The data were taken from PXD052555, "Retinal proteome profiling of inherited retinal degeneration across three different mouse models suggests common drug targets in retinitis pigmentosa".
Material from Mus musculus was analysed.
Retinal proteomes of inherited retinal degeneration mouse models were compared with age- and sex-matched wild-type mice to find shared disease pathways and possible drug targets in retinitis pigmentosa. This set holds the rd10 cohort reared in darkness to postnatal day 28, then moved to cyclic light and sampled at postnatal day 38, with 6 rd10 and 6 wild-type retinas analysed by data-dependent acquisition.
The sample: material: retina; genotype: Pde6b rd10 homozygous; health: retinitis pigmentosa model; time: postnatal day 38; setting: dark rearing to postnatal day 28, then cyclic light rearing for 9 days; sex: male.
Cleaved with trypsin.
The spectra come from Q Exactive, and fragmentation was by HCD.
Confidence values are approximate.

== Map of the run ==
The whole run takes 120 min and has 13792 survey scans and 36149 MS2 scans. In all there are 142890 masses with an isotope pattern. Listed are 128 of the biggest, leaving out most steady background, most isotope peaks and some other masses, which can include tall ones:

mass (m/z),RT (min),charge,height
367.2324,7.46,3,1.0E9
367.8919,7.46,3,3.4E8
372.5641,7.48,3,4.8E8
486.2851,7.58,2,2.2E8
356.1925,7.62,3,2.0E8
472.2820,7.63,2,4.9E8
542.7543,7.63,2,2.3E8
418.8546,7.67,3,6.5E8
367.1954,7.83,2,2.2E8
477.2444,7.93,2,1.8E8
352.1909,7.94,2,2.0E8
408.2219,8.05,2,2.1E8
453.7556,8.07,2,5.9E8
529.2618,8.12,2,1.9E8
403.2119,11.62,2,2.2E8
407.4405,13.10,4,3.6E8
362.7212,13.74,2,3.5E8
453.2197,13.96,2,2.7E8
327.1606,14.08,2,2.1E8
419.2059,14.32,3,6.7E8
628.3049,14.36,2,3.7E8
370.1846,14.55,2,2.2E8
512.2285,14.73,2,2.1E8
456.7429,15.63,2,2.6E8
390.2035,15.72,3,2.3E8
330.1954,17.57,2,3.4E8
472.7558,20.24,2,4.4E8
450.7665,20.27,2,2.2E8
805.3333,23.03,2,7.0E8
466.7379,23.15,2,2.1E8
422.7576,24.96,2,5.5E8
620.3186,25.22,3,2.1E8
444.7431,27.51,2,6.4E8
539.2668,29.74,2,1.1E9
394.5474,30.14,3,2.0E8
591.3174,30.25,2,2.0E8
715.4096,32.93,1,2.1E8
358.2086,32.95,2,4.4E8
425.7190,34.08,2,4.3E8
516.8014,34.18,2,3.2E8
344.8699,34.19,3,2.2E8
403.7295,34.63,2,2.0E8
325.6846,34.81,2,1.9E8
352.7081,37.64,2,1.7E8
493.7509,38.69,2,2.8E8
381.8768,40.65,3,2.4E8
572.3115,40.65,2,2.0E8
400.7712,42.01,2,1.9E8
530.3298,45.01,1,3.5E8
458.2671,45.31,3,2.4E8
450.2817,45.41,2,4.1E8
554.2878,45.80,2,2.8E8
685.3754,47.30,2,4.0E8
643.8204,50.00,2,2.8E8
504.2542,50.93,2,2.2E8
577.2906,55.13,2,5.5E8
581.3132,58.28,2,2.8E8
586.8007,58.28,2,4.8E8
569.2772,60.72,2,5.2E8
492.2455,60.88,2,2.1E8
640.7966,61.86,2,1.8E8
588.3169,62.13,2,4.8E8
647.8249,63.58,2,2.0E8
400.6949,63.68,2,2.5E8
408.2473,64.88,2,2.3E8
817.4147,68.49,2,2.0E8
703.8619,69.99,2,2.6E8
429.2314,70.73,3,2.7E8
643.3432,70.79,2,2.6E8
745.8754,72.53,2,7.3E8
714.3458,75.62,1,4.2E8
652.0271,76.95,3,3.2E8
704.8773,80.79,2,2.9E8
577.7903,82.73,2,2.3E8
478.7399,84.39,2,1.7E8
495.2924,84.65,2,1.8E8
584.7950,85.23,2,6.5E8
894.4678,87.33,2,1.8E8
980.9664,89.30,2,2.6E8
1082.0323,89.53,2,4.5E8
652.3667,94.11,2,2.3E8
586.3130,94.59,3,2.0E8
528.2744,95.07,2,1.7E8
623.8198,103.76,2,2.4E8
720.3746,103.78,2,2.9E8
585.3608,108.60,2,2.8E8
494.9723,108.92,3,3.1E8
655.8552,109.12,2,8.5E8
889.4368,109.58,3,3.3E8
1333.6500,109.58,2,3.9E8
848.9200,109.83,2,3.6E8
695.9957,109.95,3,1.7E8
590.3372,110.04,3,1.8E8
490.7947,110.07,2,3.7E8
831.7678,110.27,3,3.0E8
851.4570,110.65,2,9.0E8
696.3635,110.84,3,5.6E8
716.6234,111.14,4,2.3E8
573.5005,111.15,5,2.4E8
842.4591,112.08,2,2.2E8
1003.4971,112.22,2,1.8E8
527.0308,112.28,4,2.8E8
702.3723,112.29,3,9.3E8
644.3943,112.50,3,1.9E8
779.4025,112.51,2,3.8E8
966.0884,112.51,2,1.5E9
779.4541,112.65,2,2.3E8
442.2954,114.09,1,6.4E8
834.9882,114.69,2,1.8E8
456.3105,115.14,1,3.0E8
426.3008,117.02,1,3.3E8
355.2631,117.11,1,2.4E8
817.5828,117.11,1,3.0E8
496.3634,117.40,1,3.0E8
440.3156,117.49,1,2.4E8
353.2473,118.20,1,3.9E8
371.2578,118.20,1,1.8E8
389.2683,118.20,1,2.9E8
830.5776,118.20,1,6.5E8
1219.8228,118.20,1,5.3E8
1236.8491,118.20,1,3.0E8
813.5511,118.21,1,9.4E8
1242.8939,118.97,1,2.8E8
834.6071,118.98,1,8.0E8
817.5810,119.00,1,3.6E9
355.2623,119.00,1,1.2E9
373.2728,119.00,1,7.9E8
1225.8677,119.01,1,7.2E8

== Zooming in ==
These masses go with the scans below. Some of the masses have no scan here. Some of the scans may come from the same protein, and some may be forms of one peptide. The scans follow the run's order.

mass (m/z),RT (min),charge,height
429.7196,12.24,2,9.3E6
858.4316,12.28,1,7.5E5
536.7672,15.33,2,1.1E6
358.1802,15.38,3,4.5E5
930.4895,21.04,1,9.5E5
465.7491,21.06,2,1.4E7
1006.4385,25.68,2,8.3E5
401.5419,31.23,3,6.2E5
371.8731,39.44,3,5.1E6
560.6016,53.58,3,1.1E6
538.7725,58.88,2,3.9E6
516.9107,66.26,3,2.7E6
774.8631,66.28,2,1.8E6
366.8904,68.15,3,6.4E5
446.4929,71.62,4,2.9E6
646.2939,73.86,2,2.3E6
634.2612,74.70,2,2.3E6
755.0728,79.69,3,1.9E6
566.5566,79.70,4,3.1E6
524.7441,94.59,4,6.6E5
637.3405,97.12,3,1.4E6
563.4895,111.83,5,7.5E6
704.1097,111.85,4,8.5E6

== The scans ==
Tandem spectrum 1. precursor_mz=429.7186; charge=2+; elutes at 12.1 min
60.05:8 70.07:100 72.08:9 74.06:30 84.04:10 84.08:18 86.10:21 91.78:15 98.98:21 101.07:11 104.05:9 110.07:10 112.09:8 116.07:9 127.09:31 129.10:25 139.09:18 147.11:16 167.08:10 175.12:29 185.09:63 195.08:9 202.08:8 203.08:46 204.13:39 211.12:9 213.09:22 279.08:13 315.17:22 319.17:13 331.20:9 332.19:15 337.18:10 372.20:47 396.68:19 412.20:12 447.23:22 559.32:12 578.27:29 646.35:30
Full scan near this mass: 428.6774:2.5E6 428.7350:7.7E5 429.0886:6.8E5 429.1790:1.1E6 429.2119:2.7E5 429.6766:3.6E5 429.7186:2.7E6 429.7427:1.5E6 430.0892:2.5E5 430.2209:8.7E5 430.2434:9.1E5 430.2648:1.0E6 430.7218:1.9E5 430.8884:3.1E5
Ion assignments:
- y1 +K, 147.11
- y2 +G, 204.13
- y3 +Q, 332.19
- y5 +NL, 559.32
- y6 +S, 646.35
- y7(2+) +P, 372.20
- b2 +DP, 213.09
- y1-H2O, 129.10
- y3-NH3, 315.17
- b2-H2O, 195.08
- a2, 185.09
- SN internal, 202.08
- imm. S, 60.05
- imm. P, 70.07
- imm. Q-NH3, 84.04
- imm. K-NH3, 84.08
- imm. L/I, 86.10
- imm. Q, 101.07
Top candidate: DPSNLQGK
How sure: 0.99

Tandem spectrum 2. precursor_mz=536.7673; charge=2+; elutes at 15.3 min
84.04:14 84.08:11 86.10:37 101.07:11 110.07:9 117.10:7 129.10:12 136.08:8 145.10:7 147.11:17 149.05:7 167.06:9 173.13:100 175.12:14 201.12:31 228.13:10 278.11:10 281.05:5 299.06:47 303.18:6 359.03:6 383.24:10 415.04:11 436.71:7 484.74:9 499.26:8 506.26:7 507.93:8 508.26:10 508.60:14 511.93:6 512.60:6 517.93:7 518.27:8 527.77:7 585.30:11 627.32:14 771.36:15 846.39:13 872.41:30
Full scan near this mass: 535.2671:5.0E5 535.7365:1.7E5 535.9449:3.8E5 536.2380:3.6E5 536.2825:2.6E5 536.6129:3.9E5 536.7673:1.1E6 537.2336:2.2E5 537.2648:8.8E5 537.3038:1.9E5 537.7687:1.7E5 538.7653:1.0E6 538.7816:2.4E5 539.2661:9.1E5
Ion assignments:
- y1 +K, 147.11
- y3 +HV, 383.24
- y5 +SD, 585.30
- y7 +GE, 771.36
- y8 +T, 872.41
- y8(2+), 436.71
- b2 +SL, 201.12
- y1-H2O, 129.10
- y9-NH3(2+), 484.74
- a2, 173.13
- p-H2O(2+), 527.77
- imm. E-H2O, 84.04
- imm. K-NH3, 84.08
- imm. L/I, 86.10
- imm. H, 110.07
Top candidate: SLTGESDHVK
How sure: 0.99

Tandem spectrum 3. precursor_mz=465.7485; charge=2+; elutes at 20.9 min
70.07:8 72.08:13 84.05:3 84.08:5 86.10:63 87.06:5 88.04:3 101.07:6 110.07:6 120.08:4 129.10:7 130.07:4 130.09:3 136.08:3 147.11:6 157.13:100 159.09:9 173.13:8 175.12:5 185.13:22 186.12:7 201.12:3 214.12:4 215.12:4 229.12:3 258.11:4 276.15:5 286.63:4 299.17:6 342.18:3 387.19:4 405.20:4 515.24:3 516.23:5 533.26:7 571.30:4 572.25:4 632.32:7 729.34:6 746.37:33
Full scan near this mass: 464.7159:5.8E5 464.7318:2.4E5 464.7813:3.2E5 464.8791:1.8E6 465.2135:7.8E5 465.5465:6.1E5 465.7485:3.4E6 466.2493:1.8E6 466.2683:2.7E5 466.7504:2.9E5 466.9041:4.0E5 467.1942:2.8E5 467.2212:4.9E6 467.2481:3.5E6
Ion assignments:
- y1 +K, 147.11
- y2 +E, 276.15
- y3 +E, 405.20
- y4 +Q, 533.26
- y5 +V, 632.32
- y6 +N, 746.37
- b2 +AI, 185.13
- b3 +N, 299.17
- y1-H2O, 129.10
- y1-NH3, 130.09
- y3-H2O, 387.19
- y4-H2O, 515.24
- y4-NH3, 516.23
- y6-NH3, 729.34
- a2, 157.13
- NV-CO internal, 186.12
- NV internal, 214.12
- QE internal, 258.11
- NVQ internal, 342.18
- imm. V, 72.08
- imm. E-H2O, 84.05
- imm. K-NH3, 84.08
- imm. L/I, 86.10
- imm. N, 87.06
- imm. Q, 101.07
Top candidate: AINVQEEK
How sure: 0.99

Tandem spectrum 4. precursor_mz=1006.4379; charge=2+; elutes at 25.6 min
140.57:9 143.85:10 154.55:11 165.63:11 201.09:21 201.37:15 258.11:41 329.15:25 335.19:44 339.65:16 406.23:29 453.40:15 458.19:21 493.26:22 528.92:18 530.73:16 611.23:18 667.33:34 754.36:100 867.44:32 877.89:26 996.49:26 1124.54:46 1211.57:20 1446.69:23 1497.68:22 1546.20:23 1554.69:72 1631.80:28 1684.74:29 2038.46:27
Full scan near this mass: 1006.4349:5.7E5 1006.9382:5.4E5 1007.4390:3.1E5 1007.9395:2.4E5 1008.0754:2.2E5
Ion assignments:
- y3 +STK, 335.19
- y4 +A, 406.23
- y5 +S, 493.26
- y7 +SS, 667.33
- y8 +S, 754.36
- y9 +L, 867.44
- y11 +EQ, 1124.54
- y12 +S, 1211.57
- y15 +GDN, 1497.68
- y16 +G, 1554.69
- y18(2+) +AE, 877.89
- b3 +GAE, 258.11
- b4 +A, 329.15
- b5 +E, 458.19
- AE internal, 201.09
Top candidate: GAEAEGGDNSEQLSSSSASTK
How sure: 0.99

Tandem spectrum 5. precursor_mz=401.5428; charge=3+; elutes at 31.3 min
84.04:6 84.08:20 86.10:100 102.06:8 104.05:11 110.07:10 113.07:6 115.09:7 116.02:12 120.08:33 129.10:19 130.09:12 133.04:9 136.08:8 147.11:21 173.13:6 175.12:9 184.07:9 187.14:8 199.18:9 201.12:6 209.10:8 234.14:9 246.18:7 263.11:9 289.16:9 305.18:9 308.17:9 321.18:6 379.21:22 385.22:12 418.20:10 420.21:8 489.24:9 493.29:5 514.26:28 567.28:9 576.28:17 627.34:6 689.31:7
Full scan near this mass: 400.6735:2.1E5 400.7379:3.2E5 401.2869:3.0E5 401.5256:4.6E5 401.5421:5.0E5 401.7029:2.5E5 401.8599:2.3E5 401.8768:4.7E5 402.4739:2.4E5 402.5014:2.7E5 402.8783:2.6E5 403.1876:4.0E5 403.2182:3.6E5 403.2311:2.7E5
Ion assignments:
- y1 +R, 175.12
- y2 +N, 289.16
- y3 +E, 418.20
- y4 +A, 489.24
- y5 +S, 576.28
- b3 +RLD, 385.22
- b4 +E, 514.26
- b5 +L, 627.34
- imm. E-H2O, 84.04
- imm. L/I, 86.10
- imm. E, 102.06
Top candidate: RLDELSAENR
How sure: 0.99
Looks chimeric with: AHVAPC[Carbamidomethyl]FDASK, 3+, precursor 401.53. Ions: y1 147.11, b2 209.10, y2 234.14, y3 305.18, b3 308.17, b4 379.21, y4 420.21, y5 567.28

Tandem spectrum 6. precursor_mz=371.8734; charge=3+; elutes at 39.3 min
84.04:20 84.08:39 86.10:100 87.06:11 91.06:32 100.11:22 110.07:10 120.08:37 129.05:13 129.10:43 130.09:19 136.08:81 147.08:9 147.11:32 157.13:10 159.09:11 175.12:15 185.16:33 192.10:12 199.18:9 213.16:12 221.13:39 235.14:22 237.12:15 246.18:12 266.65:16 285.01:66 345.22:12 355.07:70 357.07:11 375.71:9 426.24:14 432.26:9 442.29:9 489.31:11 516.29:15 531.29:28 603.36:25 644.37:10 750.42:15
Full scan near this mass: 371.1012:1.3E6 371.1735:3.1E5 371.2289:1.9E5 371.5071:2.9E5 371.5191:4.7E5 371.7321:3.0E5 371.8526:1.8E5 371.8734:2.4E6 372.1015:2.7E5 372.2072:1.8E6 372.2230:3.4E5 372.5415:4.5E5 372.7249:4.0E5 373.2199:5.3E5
Ion assignments:
- y1 +K, 147.11
- y4 +SVR, 489.31
- y5 +N, 603.36
- y6 +F, 750.42
- y6(2+), 375.71
- y7(2+) +T, 426.24
- y1-H2O, 129.10
- y1-NH3, 130.09
- a2, 235.14
- imm. K-NH3, 84.08
- imm. N, 87.06
- imm. F, 120.08
- imm. Y, 136.08
Top candidate: VYTFNSVRK
How sure: 0.99

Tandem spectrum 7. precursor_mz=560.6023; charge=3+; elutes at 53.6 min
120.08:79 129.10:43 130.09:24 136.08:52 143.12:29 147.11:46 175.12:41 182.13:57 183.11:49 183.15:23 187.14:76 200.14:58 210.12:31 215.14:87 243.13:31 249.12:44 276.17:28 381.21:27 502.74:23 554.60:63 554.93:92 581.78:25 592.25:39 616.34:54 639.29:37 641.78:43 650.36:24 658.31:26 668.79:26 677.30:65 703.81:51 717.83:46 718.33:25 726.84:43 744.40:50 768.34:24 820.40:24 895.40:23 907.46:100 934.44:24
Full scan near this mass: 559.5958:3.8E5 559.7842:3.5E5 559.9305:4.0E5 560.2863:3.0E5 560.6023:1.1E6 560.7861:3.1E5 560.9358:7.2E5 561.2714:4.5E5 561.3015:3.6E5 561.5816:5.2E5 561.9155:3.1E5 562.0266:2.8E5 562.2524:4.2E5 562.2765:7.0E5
Ion assignments:
- y1 +K, 147.11
- y12(2+), 592.25
- y13(2+) +V, 641.78
- y14(2+) +A, 677.30
- y15(2+) +V, 726.84
- y1-H2O, 129.10
- y1-NH3, 130.09
- y15-H2O(2+), 717.83
- y15-NH3(2+), 718.33
- b2-H2O, 210.12
- b4-NH3, 381.21
- a2, 200.14
- p-H2O(3+), 554.60
- p-NH3(3+), 554.93
Top candidate: QVVAVTGDGTNDGPALK plus a calcium ion in place of two protons (+37.947 Da), site not determined
How sure: 0.40

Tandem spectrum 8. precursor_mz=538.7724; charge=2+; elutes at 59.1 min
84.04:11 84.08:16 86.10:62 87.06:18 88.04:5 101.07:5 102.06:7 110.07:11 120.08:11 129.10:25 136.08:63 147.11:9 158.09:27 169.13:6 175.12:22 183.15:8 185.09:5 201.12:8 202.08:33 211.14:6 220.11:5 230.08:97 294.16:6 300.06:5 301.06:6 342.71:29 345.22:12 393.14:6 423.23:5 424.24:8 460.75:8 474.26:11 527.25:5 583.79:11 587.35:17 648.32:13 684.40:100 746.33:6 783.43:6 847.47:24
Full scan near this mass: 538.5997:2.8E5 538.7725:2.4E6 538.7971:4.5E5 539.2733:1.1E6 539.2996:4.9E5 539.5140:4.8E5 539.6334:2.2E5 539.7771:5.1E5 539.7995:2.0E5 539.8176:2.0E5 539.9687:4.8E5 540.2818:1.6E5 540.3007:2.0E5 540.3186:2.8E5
Ion assignments:
- y1 +R, 175.12
- y3 +AV, 345.22
- y4 +E, 474.26
- y5 +L, 587.35
- y6 +P, 684.40
- y6(2+), 342.71
- y7 +Y, 847.47
- y7(2+), 424.24
- b2 +[Carbamidomethyl]-GD, 230.08
- b3 +Y, 393.14
- y1-NH3, 158.09
- a1, 87.06
- a2, 202.08
- PL-CO internal, 183.15
- PL internal, 211.14
- imm. E-H2O, 84.04
- imm. L/I, 86.10
- imm. D, 88.04
- imm. E, 102.06
- imm. Y, 136.08
Top candidate: [Carbamidomethyl]-GDYPLEAVR
How sure: 0.70

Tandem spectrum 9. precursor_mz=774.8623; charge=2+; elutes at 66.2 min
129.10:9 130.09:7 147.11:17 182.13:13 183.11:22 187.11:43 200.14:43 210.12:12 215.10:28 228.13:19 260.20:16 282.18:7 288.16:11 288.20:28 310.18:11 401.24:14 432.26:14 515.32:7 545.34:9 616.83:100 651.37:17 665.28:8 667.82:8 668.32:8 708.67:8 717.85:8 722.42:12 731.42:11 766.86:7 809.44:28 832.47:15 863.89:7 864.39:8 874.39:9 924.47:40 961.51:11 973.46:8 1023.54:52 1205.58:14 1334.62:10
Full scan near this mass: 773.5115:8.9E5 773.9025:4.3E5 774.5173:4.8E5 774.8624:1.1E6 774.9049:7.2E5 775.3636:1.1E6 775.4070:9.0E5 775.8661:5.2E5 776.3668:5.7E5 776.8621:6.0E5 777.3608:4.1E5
Ion assignments:
- y1 +K, 147.11
- y3 +RE, 432.26
- y4 +I, 545.34
- y5 +W, 731.42
- y6 +T, 832.47
- y7 +E, 961.51
- y9 +DE, 1205.58
- y10 +E, 1334.62
- y10(2+), 667.82
- b2 +DV, 215.10
- y1-H2O, 129.10
- y1-NH3, 130.09
- a2, 187.11
- y10(2+) isotope, 668.32
Top candidate: DVEDEETWIREK
How sure: 0.99

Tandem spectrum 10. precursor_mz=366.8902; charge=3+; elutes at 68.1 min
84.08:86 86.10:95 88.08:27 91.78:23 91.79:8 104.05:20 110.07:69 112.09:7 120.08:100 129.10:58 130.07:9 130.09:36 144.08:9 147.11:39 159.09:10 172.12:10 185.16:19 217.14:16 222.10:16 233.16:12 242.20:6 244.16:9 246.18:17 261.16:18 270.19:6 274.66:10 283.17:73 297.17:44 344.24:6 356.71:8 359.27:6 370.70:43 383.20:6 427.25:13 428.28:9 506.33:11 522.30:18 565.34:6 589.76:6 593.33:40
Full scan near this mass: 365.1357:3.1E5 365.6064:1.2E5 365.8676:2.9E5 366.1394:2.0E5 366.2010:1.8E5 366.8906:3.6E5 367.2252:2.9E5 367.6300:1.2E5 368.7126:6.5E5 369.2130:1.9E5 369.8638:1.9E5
Ion assignments:
- y1 +K, 147.11
- y2 +V, 246.18
- y3 +L, 359.27
- y4 +F, 506.33
- b2 +RL, 270.19
- b4 +WH, 593.33
- b4(2+), 297.17
- b5(2+) +F, 370.70
- b6(2+) +L, 427.25
- y1-H2O, 129.10
- y1-NH3, 130.09
- a2, 242.20
- a3, 428.28
- a4, 565.34
- FL-CO internal, 233.16
- FL internal, 261.16
- imm. K-NH3, 84.08
- imm. L/I, 86.10
- imm. H, 110.07
- imm. R-NH3, 112.09
- imm. F, 120.08
- imm. W, 159.09
Top candidate: RLWHFLVK
How sure: 0.99

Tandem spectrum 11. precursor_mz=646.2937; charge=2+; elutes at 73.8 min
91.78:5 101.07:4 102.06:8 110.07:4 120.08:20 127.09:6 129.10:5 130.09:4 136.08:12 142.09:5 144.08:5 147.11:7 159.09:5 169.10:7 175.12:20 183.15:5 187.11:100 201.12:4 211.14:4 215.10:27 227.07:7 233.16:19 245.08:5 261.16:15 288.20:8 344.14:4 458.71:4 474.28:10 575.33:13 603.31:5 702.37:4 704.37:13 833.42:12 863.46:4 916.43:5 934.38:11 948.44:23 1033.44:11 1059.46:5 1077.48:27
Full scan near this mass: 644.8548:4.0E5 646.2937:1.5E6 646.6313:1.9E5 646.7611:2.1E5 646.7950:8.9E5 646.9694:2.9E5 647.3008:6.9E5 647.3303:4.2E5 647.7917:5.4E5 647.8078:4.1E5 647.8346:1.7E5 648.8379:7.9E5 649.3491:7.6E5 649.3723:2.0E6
Relative to scan 9, the neutral mass is about 257.14 Da lighter. Recurring here: that scan's b2. Shifted by that mass: scan 9's y3 to 175.12 (y1 here), y4 to 288.20 (y2 here), y5 to 474.28 (y3 here), y6 to 575.33 (y4 here), y7 to 704.37 (y5 here).
Ion assignments:
- y1 +R, 175.12
- y2 +I, 288.20
- y3 +W, 474.28
- y4 +T, 575.33
- y5 +E, 704.37
- y6 +E, 833.42
- y7 +D, 948.44
- y8 +E, 1077.48
- b2 +DV, 215.10
- b3 +E, 344.14
- y8-H2O, 1059.46
- a2, 187.11
- ED-H2O internal, 227.07
- ED internal, 245.08
- imm. E, 102.06
- imm. W, 159.09
Top candidate: DVEDEETWIR
How sure: 0.99

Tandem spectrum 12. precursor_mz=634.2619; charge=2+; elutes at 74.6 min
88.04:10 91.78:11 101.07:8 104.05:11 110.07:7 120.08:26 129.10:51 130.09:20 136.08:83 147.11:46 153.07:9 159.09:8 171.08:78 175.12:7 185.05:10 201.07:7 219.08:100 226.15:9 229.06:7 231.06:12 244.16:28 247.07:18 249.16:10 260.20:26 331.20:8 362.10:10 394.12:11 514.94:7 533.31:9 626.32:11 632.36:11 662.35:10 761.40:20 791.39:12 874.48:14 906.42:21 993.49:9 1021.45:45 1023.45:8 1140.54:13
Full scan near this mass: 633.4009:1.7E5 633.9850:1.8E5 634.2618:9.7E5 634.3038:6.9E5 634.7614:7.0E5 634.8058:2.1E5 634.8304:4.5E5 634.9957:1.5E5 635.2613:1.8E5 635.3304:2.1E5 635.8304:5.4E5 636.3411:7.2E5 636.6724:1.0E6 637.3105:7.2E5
Ion assignments:
- y1 +K, 147.11
- y2 +I, 260.20
- y4 +SW, 533.31
- y5 +E, 662.35
- y6 +E, 791.39
- y7 +D, 906.42
- y8 +D, 1021.45
- b2 +DM, 247.07
- b3 +D, 362.10
- y1-H2O, 129.10
- y1-NH3, 130.09
- b2-H2O, 229.06
- a1, 88.04
- a2, 219.08
- DD internal, 231.06
- imm. M, 104.05
- imm. W, 159.09
Top candidate: DMDDEESWIK
How sure: 0.99

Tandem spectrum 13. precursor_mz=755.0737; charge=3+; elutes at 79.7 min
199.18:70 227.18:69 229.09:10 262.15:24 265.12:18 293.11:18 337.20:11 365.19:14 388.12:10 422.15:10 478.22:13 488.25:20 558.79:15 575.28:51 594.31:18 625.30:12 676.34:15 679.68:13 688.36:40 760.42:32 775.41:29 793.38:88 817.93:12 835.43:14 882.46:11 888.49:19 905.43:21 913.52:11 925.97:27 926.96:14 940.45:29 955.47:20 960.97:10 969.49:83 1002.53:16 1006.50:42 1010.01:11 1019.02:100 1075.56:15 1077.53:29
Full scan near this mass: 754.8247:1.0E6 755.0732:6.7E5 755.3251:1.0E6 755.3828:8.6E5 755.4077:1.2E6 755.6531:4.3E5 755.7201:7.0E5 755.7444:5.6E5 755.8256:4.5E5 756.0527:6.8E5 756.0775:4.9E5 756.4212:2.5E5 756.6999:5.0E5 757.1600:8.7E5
Ion assignments:
- y13(2+), 760.42
- y14(2+) +D, 817.93
- y15(2+) +E, 882.46
- y16(2+) +S, 925.97
- y17(2+) +S, 969.49
- y18(2+) +V, 1019.02
- y18(3+), 679.68
- y19(2+) +L, 1075.56
- b2 +LL, 227.18
- y17-NH3(2+), 960.97
- y18-H2O(2+), 1010.01
- a2, 199.18
Top candidate: LLVSSEDYGRDLTGVQNLRK
How sure: 0.90
Looks chimeric with: VAGHPDVVINNAAGNFISPSER, 3+, precursor 755.38. Ions: b4 365.19, y4 488.25, y5 575.28, b7 676.34, y6 688.36, b8 775.41, y7 835.43, b9 888.49, b10 1002.53, y9 1006.50, y10 1077.53

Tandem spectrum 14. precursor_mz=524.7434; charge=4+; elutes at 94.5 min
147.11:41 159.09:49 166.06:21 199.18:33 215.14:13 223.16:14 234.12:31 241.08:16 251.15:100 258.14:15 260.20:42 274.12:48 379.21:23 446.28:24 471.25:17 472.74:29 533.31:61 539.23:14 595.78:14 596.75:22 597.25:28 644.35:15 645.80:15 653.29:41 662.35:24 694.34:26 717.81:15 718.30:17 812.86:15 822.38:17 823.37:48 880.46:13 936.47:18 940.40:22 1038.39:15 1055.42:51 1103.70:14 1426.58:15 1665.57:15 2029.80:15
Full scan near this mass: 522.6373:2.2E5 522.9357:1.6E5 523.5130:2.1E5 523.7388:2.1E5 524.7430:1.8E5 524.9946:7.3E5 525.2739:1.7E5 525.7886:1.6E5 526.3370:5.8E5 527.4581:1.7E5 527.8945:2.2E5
Compared with scan 12, the neutral mass is about 828.44 Da heavier. Recurring here: that scan's y1, y2, y4 and y5.
Ion assignments:
- y1 +K, 147.11
- y2 +I, 260.20
- y3 +W, 446.28
- y4 +S, 533.31
- y5 +E, 662.35
- b2 +LH, 251.15
- b3 +Q, 379.21
- b7(2+), 472.74
- b10(2+) +MDD, 653.29
- b11(2+) +E, 717.81
- y5-H2O, 644.35
- a2, 223.16
- SW internal, 274.12
- imm. W, 159.09
- b11(2+) isotope, 718.30
Top candidate: LHQFFRDMDDEESWIK
How sure: 0.99

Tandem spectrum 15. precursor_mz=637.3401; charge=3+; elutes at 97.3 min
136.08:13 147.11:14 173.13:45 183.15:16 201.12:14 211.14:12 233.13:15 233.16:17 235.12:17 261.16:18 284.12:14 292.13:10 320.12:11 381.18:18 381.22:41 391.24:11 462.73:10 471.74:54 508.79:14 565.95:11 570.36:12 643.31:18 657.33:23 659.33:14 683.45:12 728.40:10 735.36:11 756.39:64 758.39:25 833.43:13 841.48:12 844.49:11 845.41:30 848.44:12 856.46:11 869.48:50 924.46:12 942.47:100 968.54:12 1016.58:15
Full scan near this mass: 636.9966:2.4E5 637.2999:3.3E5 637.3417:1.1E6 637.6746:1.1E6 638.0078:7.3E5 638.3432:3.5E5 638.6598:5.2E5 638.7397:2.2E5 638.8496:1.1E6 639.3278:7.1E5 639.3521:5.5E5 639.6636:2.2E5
Ion assignments:
- y1 +K, 147.11
- y3 +PH, 381.22
- y6 +TFE, 758.39
- y7 +S, 845.41
- y8 +P, 942.47
- y8(2+), 471.74
- b2 +LP, 211.14
- b7, 756.39
- b8 +L, 869.48
- b9 +V, 968.54
- y8-H2O, 924.46
- y8-H2O(2+), 462.73
- a2, 183.15
- a7, 728.40
- a8, 841.48
- PH internal, 235.12
- PGE internal, 284.12
- PPGE internal, 381.18
- PPGEYV internal, 643.31
- imm. Y, 136.08
Top candidate: LPPGEYVLVPSTFEPHK
How sure: 0.99

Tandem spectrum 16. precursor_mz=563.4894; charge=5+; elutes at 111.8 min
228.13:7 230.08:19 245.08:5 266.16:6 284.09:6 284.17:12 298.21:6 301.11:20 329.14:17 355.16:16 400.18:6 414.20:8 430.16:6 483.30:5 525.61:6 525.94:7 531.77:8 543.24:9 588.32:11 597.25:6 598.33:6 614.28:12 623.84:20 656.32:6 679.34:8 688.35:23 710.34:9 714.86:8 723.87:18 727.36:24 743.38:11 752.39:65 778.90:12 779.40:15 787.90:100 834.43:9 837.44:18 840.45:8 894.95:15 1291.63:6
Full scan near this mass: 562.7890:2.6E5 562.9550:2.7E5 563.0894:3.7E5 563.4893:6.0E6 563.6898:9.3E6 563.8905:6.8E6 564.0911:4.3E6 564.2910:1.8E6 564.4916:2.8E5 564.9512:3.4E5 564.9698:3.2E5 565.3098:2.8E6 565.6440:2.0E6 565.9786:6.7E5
Ion assignments:
- y2 +HK, 284.17
- y6, 834.43
- y8(2+) +LD, 531.77
- y9(2+) +L, 588.32
- y10(2+) +A, 623.84
- y11(2+) +E, 688.35
- y13(2+) +GA, 752.39
- y14(2+) +A, 787.90
- y14(3+), 525.61
- y15(2+) +V, 837.44
- y16(2+) +D, 894.95
- b3 +ALI, 298.21
- b5 +NA, 483.30
- b7 +DE, 727.36
- b8 +L, 840.45
- y2-H2O, 266.16
- y13-H2O(2+), 743.38
- y14-H2O(2+), 778.90
- y14-NH3(2+), 779.40
- b7-NH3, 710.34
- IN internal, 228.13
- ND internal, 230.08
- DE internal, 245.08
- NAD internal, 301.11
- NDV internal, 329.14
- ANDV internal, 400.18
- INAD internal, 414.20
- NADE internal, 430.16
- y14(3+) isotope, 525.94
Top candidate: ALINADELANDVAGAEALLDRHQEHK
How sure: 0.99

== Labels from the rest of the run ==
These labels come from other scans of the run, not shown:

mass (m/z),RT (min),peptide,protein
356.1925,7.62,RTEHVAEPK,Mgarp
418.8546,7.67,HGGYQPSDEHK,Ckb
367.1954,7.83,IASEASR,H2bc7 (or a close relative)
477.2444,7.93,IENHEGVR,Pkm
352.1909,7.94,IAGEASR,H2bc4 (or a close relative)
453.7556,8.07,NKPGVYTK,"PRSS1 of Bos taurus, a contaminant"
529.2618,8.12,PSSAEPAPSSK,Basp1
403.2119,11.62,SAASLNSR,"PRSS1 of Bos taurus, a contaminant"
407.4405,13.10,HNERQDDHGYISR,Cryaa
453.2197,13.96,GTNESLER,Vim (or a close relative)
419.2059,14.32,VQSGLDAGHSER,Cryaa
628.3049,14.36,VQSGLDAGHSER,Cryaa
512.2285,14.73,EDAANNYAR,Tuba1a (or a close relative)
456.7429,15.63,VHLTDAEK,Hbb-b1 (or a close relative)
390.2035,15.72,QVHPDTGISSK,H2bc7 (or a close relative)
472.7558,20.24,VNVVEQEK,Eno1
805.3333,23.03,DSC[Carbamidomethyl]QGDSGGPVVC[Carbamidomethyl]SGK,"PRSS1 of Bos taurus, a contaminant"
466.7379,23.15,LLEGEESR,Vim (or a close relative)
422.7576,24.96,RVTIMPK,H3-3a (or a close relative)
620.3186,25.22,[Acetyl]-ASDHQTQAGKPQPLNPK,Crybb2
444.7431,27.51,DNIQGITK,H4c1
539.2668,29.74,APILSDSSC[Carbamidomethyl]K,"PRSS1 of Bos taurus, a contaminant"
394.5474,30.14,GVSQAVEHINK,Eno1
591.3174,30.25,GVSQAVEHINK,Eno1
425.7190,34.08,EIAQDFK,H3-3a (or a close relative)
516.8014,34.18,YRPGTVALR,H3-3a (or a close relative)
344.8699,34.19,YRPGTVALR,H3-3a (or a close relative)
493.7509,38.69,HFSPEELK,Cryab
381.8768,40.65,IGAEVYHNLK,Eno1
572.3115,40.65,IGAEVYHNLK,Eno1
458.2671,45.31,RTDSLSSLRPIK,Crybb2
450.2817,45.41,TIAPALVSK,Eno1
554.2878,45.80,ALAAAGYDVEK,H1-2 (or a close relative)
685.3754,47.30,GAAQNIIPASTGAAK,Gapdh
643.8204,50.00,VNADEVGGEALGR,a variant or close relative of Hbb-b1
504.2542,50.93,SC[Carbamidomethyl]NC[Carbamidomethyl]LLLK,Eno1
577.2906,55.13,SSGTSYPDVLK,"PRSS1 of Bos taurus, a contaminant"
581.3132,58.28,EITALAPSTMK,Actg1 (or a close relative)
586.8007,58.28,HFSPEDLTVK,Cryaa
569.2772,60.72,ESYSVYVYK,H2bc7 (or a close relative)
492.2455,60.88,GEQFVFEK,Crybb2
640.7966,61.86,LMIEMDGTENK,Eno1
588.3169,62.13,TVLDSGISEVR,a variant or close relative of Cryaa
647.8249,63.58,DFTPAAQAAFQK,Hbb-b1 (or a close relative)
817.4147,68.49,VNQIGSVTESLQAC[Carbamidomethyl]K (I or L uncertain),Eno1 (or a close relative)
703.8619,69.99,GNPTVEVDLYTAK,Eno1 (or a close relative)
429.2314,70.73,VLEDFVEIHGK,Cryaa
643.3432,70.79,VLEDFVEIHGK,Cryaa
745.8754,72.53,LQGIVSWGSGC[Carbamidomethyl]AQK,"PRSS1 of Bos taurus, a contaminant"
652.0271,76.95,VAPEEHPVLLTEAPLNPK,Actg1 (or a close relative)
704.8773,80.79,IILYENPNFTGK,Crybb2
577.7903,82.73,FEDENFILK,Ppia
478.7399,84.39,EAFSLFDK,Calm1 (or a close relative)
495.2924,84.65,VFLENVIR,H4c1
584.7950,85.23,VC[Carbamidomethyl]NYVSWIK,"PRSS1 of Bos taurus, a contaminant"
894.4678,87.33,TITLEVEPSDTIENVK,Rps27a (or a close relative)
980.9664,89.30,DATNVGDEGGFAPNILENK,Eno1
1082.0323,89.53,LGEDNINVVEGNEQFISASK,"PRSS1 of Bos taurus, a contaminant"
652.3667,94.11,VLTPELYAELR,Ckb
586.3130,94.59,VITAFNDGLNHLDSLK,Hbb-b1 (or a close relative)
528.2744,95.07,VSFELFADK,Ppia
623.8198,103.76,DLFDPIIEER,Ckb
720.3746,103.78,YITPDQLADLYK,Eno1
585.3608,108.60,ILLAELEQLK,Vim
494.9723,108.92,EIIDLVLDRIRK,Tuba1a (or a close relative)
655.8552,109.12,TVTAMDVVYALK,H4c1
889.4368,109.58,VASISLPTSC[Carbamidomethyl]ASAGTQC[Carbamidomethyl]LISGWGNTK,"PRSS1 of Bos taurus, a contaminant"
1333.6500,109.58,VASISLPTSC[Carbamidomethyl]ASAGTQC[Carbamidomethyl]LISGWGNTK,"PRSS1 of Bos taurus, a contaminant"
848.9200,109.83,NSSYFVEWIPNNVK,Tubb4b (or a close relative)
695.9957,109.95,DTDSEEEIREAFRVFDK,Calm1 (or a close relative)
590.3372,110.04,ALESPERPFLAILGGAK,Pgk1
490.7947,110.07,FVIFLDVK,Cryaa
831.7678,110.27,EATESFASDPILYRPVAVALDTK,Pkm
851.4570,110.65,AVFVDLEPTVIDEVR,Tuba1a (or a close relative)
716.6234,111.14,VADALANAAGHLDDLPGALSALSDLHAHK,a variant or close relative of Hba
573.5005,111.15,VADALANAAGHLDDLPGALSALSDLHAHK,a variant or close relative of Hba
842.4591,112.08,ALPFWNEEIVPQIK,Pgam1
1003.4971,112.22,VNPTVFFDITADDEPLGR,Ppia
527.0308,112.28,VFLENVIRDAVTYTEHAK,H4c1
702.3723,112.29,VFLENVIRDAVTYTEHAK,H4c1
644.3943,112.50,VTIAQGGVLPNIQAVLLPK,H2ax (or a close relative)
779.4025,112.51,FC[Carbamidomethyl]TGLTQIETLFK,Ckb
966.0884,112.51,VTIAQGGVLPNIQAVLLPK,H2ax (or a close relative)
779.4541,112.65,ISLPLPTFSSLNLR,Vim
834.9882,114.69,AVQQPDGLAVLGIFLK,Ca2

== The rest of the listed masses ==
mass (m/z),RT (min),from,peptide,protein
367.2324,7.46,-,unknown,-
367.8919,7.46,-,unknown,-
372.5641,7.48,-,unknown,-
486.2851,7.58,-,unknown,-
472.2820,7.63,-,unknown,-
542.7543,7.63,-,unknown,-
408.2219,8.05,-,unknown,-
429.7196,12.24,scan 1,DPSNLQGK,Sptan1
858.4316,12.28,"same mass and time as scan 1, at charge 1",DPSNLQGK,Sptan1
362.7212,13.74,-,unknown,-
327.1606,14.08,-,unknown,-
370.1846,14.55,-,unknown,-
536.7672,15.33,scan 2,SLTGESDHVK,Atp2b1 (or a close relative)
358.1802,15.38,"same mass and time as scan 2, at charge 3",SLTGESDHVK,Atp2b1 (or a close relative)
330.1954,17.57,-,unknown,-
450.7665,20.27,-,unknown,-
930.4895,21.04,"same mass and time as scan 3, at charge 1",AINVQEEK,Sptan1
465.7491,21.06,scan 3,AINVQEEK,Sptan1
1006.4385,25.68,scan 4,GAEAEGGDNSEQLSSSSASTK,Iqsec3
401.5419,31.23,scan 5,RLDELSAENR,Iqsec3
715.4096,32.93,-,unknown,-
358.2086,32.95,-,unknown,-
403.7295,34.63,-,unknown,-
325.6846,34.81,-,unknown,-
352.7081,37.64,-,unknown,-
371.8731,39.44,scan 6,VYTFNSVRK,Atp2b1 (or a close relative)
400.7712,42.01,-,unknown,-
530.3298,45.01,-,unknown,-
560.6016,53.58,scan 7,"QVVAVTGDGTNDGPALK plus a calcium ion in place of two protons (+37.947 Da), site not determined (only a guess)","Atp2b1 (or a close relative), if the peptide is right"
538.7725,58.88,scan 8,[Carbamidomethyl]-GDYPLEAVR (uncertain),"Pkm, if the peptide is right"
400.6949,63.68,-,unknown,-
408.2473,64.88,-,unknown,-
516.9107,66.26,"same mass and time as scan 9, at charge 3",DVEDEETWIREK,Sptan1
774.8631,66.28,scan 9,DVEDEETWIREK,Sptan1
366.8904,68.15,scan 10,RLWHFLVK,Dmxl2
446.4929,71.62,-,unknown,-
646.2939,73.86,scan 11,DVEDEETWIR,Sptan1
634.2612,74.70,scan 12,DMDDEESWIK,Sptan1
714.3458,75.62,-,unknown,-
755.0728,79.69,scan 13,LLVSSEDYGRDLTGVQNLRK,Sptan1
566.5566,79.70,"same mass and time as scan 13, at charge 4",LLVSSEDYGRDLTGVQNLRK,Sptan1
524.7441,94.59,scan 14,LHQFFRDMDDEESWIK,Sptan1
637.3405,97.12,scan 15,LPPGEYVLVPSTFEPHK,Capn2
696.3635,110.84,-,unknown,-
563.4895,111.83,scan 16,ALINADELANDVAGAEALLDRHQEHK,Sptan1
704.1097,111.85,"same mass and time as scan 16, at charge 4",ALINADELANDVAGAEALLDRHQEHK,Sptan1
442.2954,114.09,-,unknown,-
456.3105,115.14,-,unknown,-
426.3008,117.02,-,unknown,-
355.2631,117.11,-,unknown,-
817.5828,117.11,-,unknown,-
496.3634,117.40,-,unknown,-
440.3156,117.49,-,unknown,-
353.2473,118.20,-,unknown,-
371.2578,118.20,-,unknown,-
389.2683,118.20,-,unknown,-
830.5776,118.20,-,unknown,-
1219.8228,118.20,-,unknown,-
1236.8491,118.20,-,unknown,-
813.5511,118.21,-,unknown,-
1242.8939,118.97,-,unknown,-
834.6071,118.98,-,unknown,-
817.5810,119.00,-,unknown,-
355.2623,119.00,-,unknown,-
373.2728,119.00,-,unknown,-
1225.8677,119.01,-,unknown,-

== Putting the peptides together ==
- Scans 1, 3, 9, 11, 12, 13, 14 and 16: 8 peptides of Spectrin alpha chain, non-erythrocytic 1 (Sptan1, P16546). These scans cover residues 382-407, 603-610, 792-803, 1493-1500, 1766-1781 and 1785-1804 of its 2472 residues.
- Scans 2 and 6: 2 peptides of Plasma membrane calcium-transporting ATPase 1 (Atp2b1, G5E829). These scans cover residues 242-251 and 575-583 of its 1220 residues. Each could also come from a close relative. Scan 7 may belong here too.
- Scans 4 and 5: 2 peptides of IQ motif and SEC7 domain-containing protein 3 (Iqsec3, Q3TES0). These scans cover residues 42-51 and 589-609 of its 1195 residues.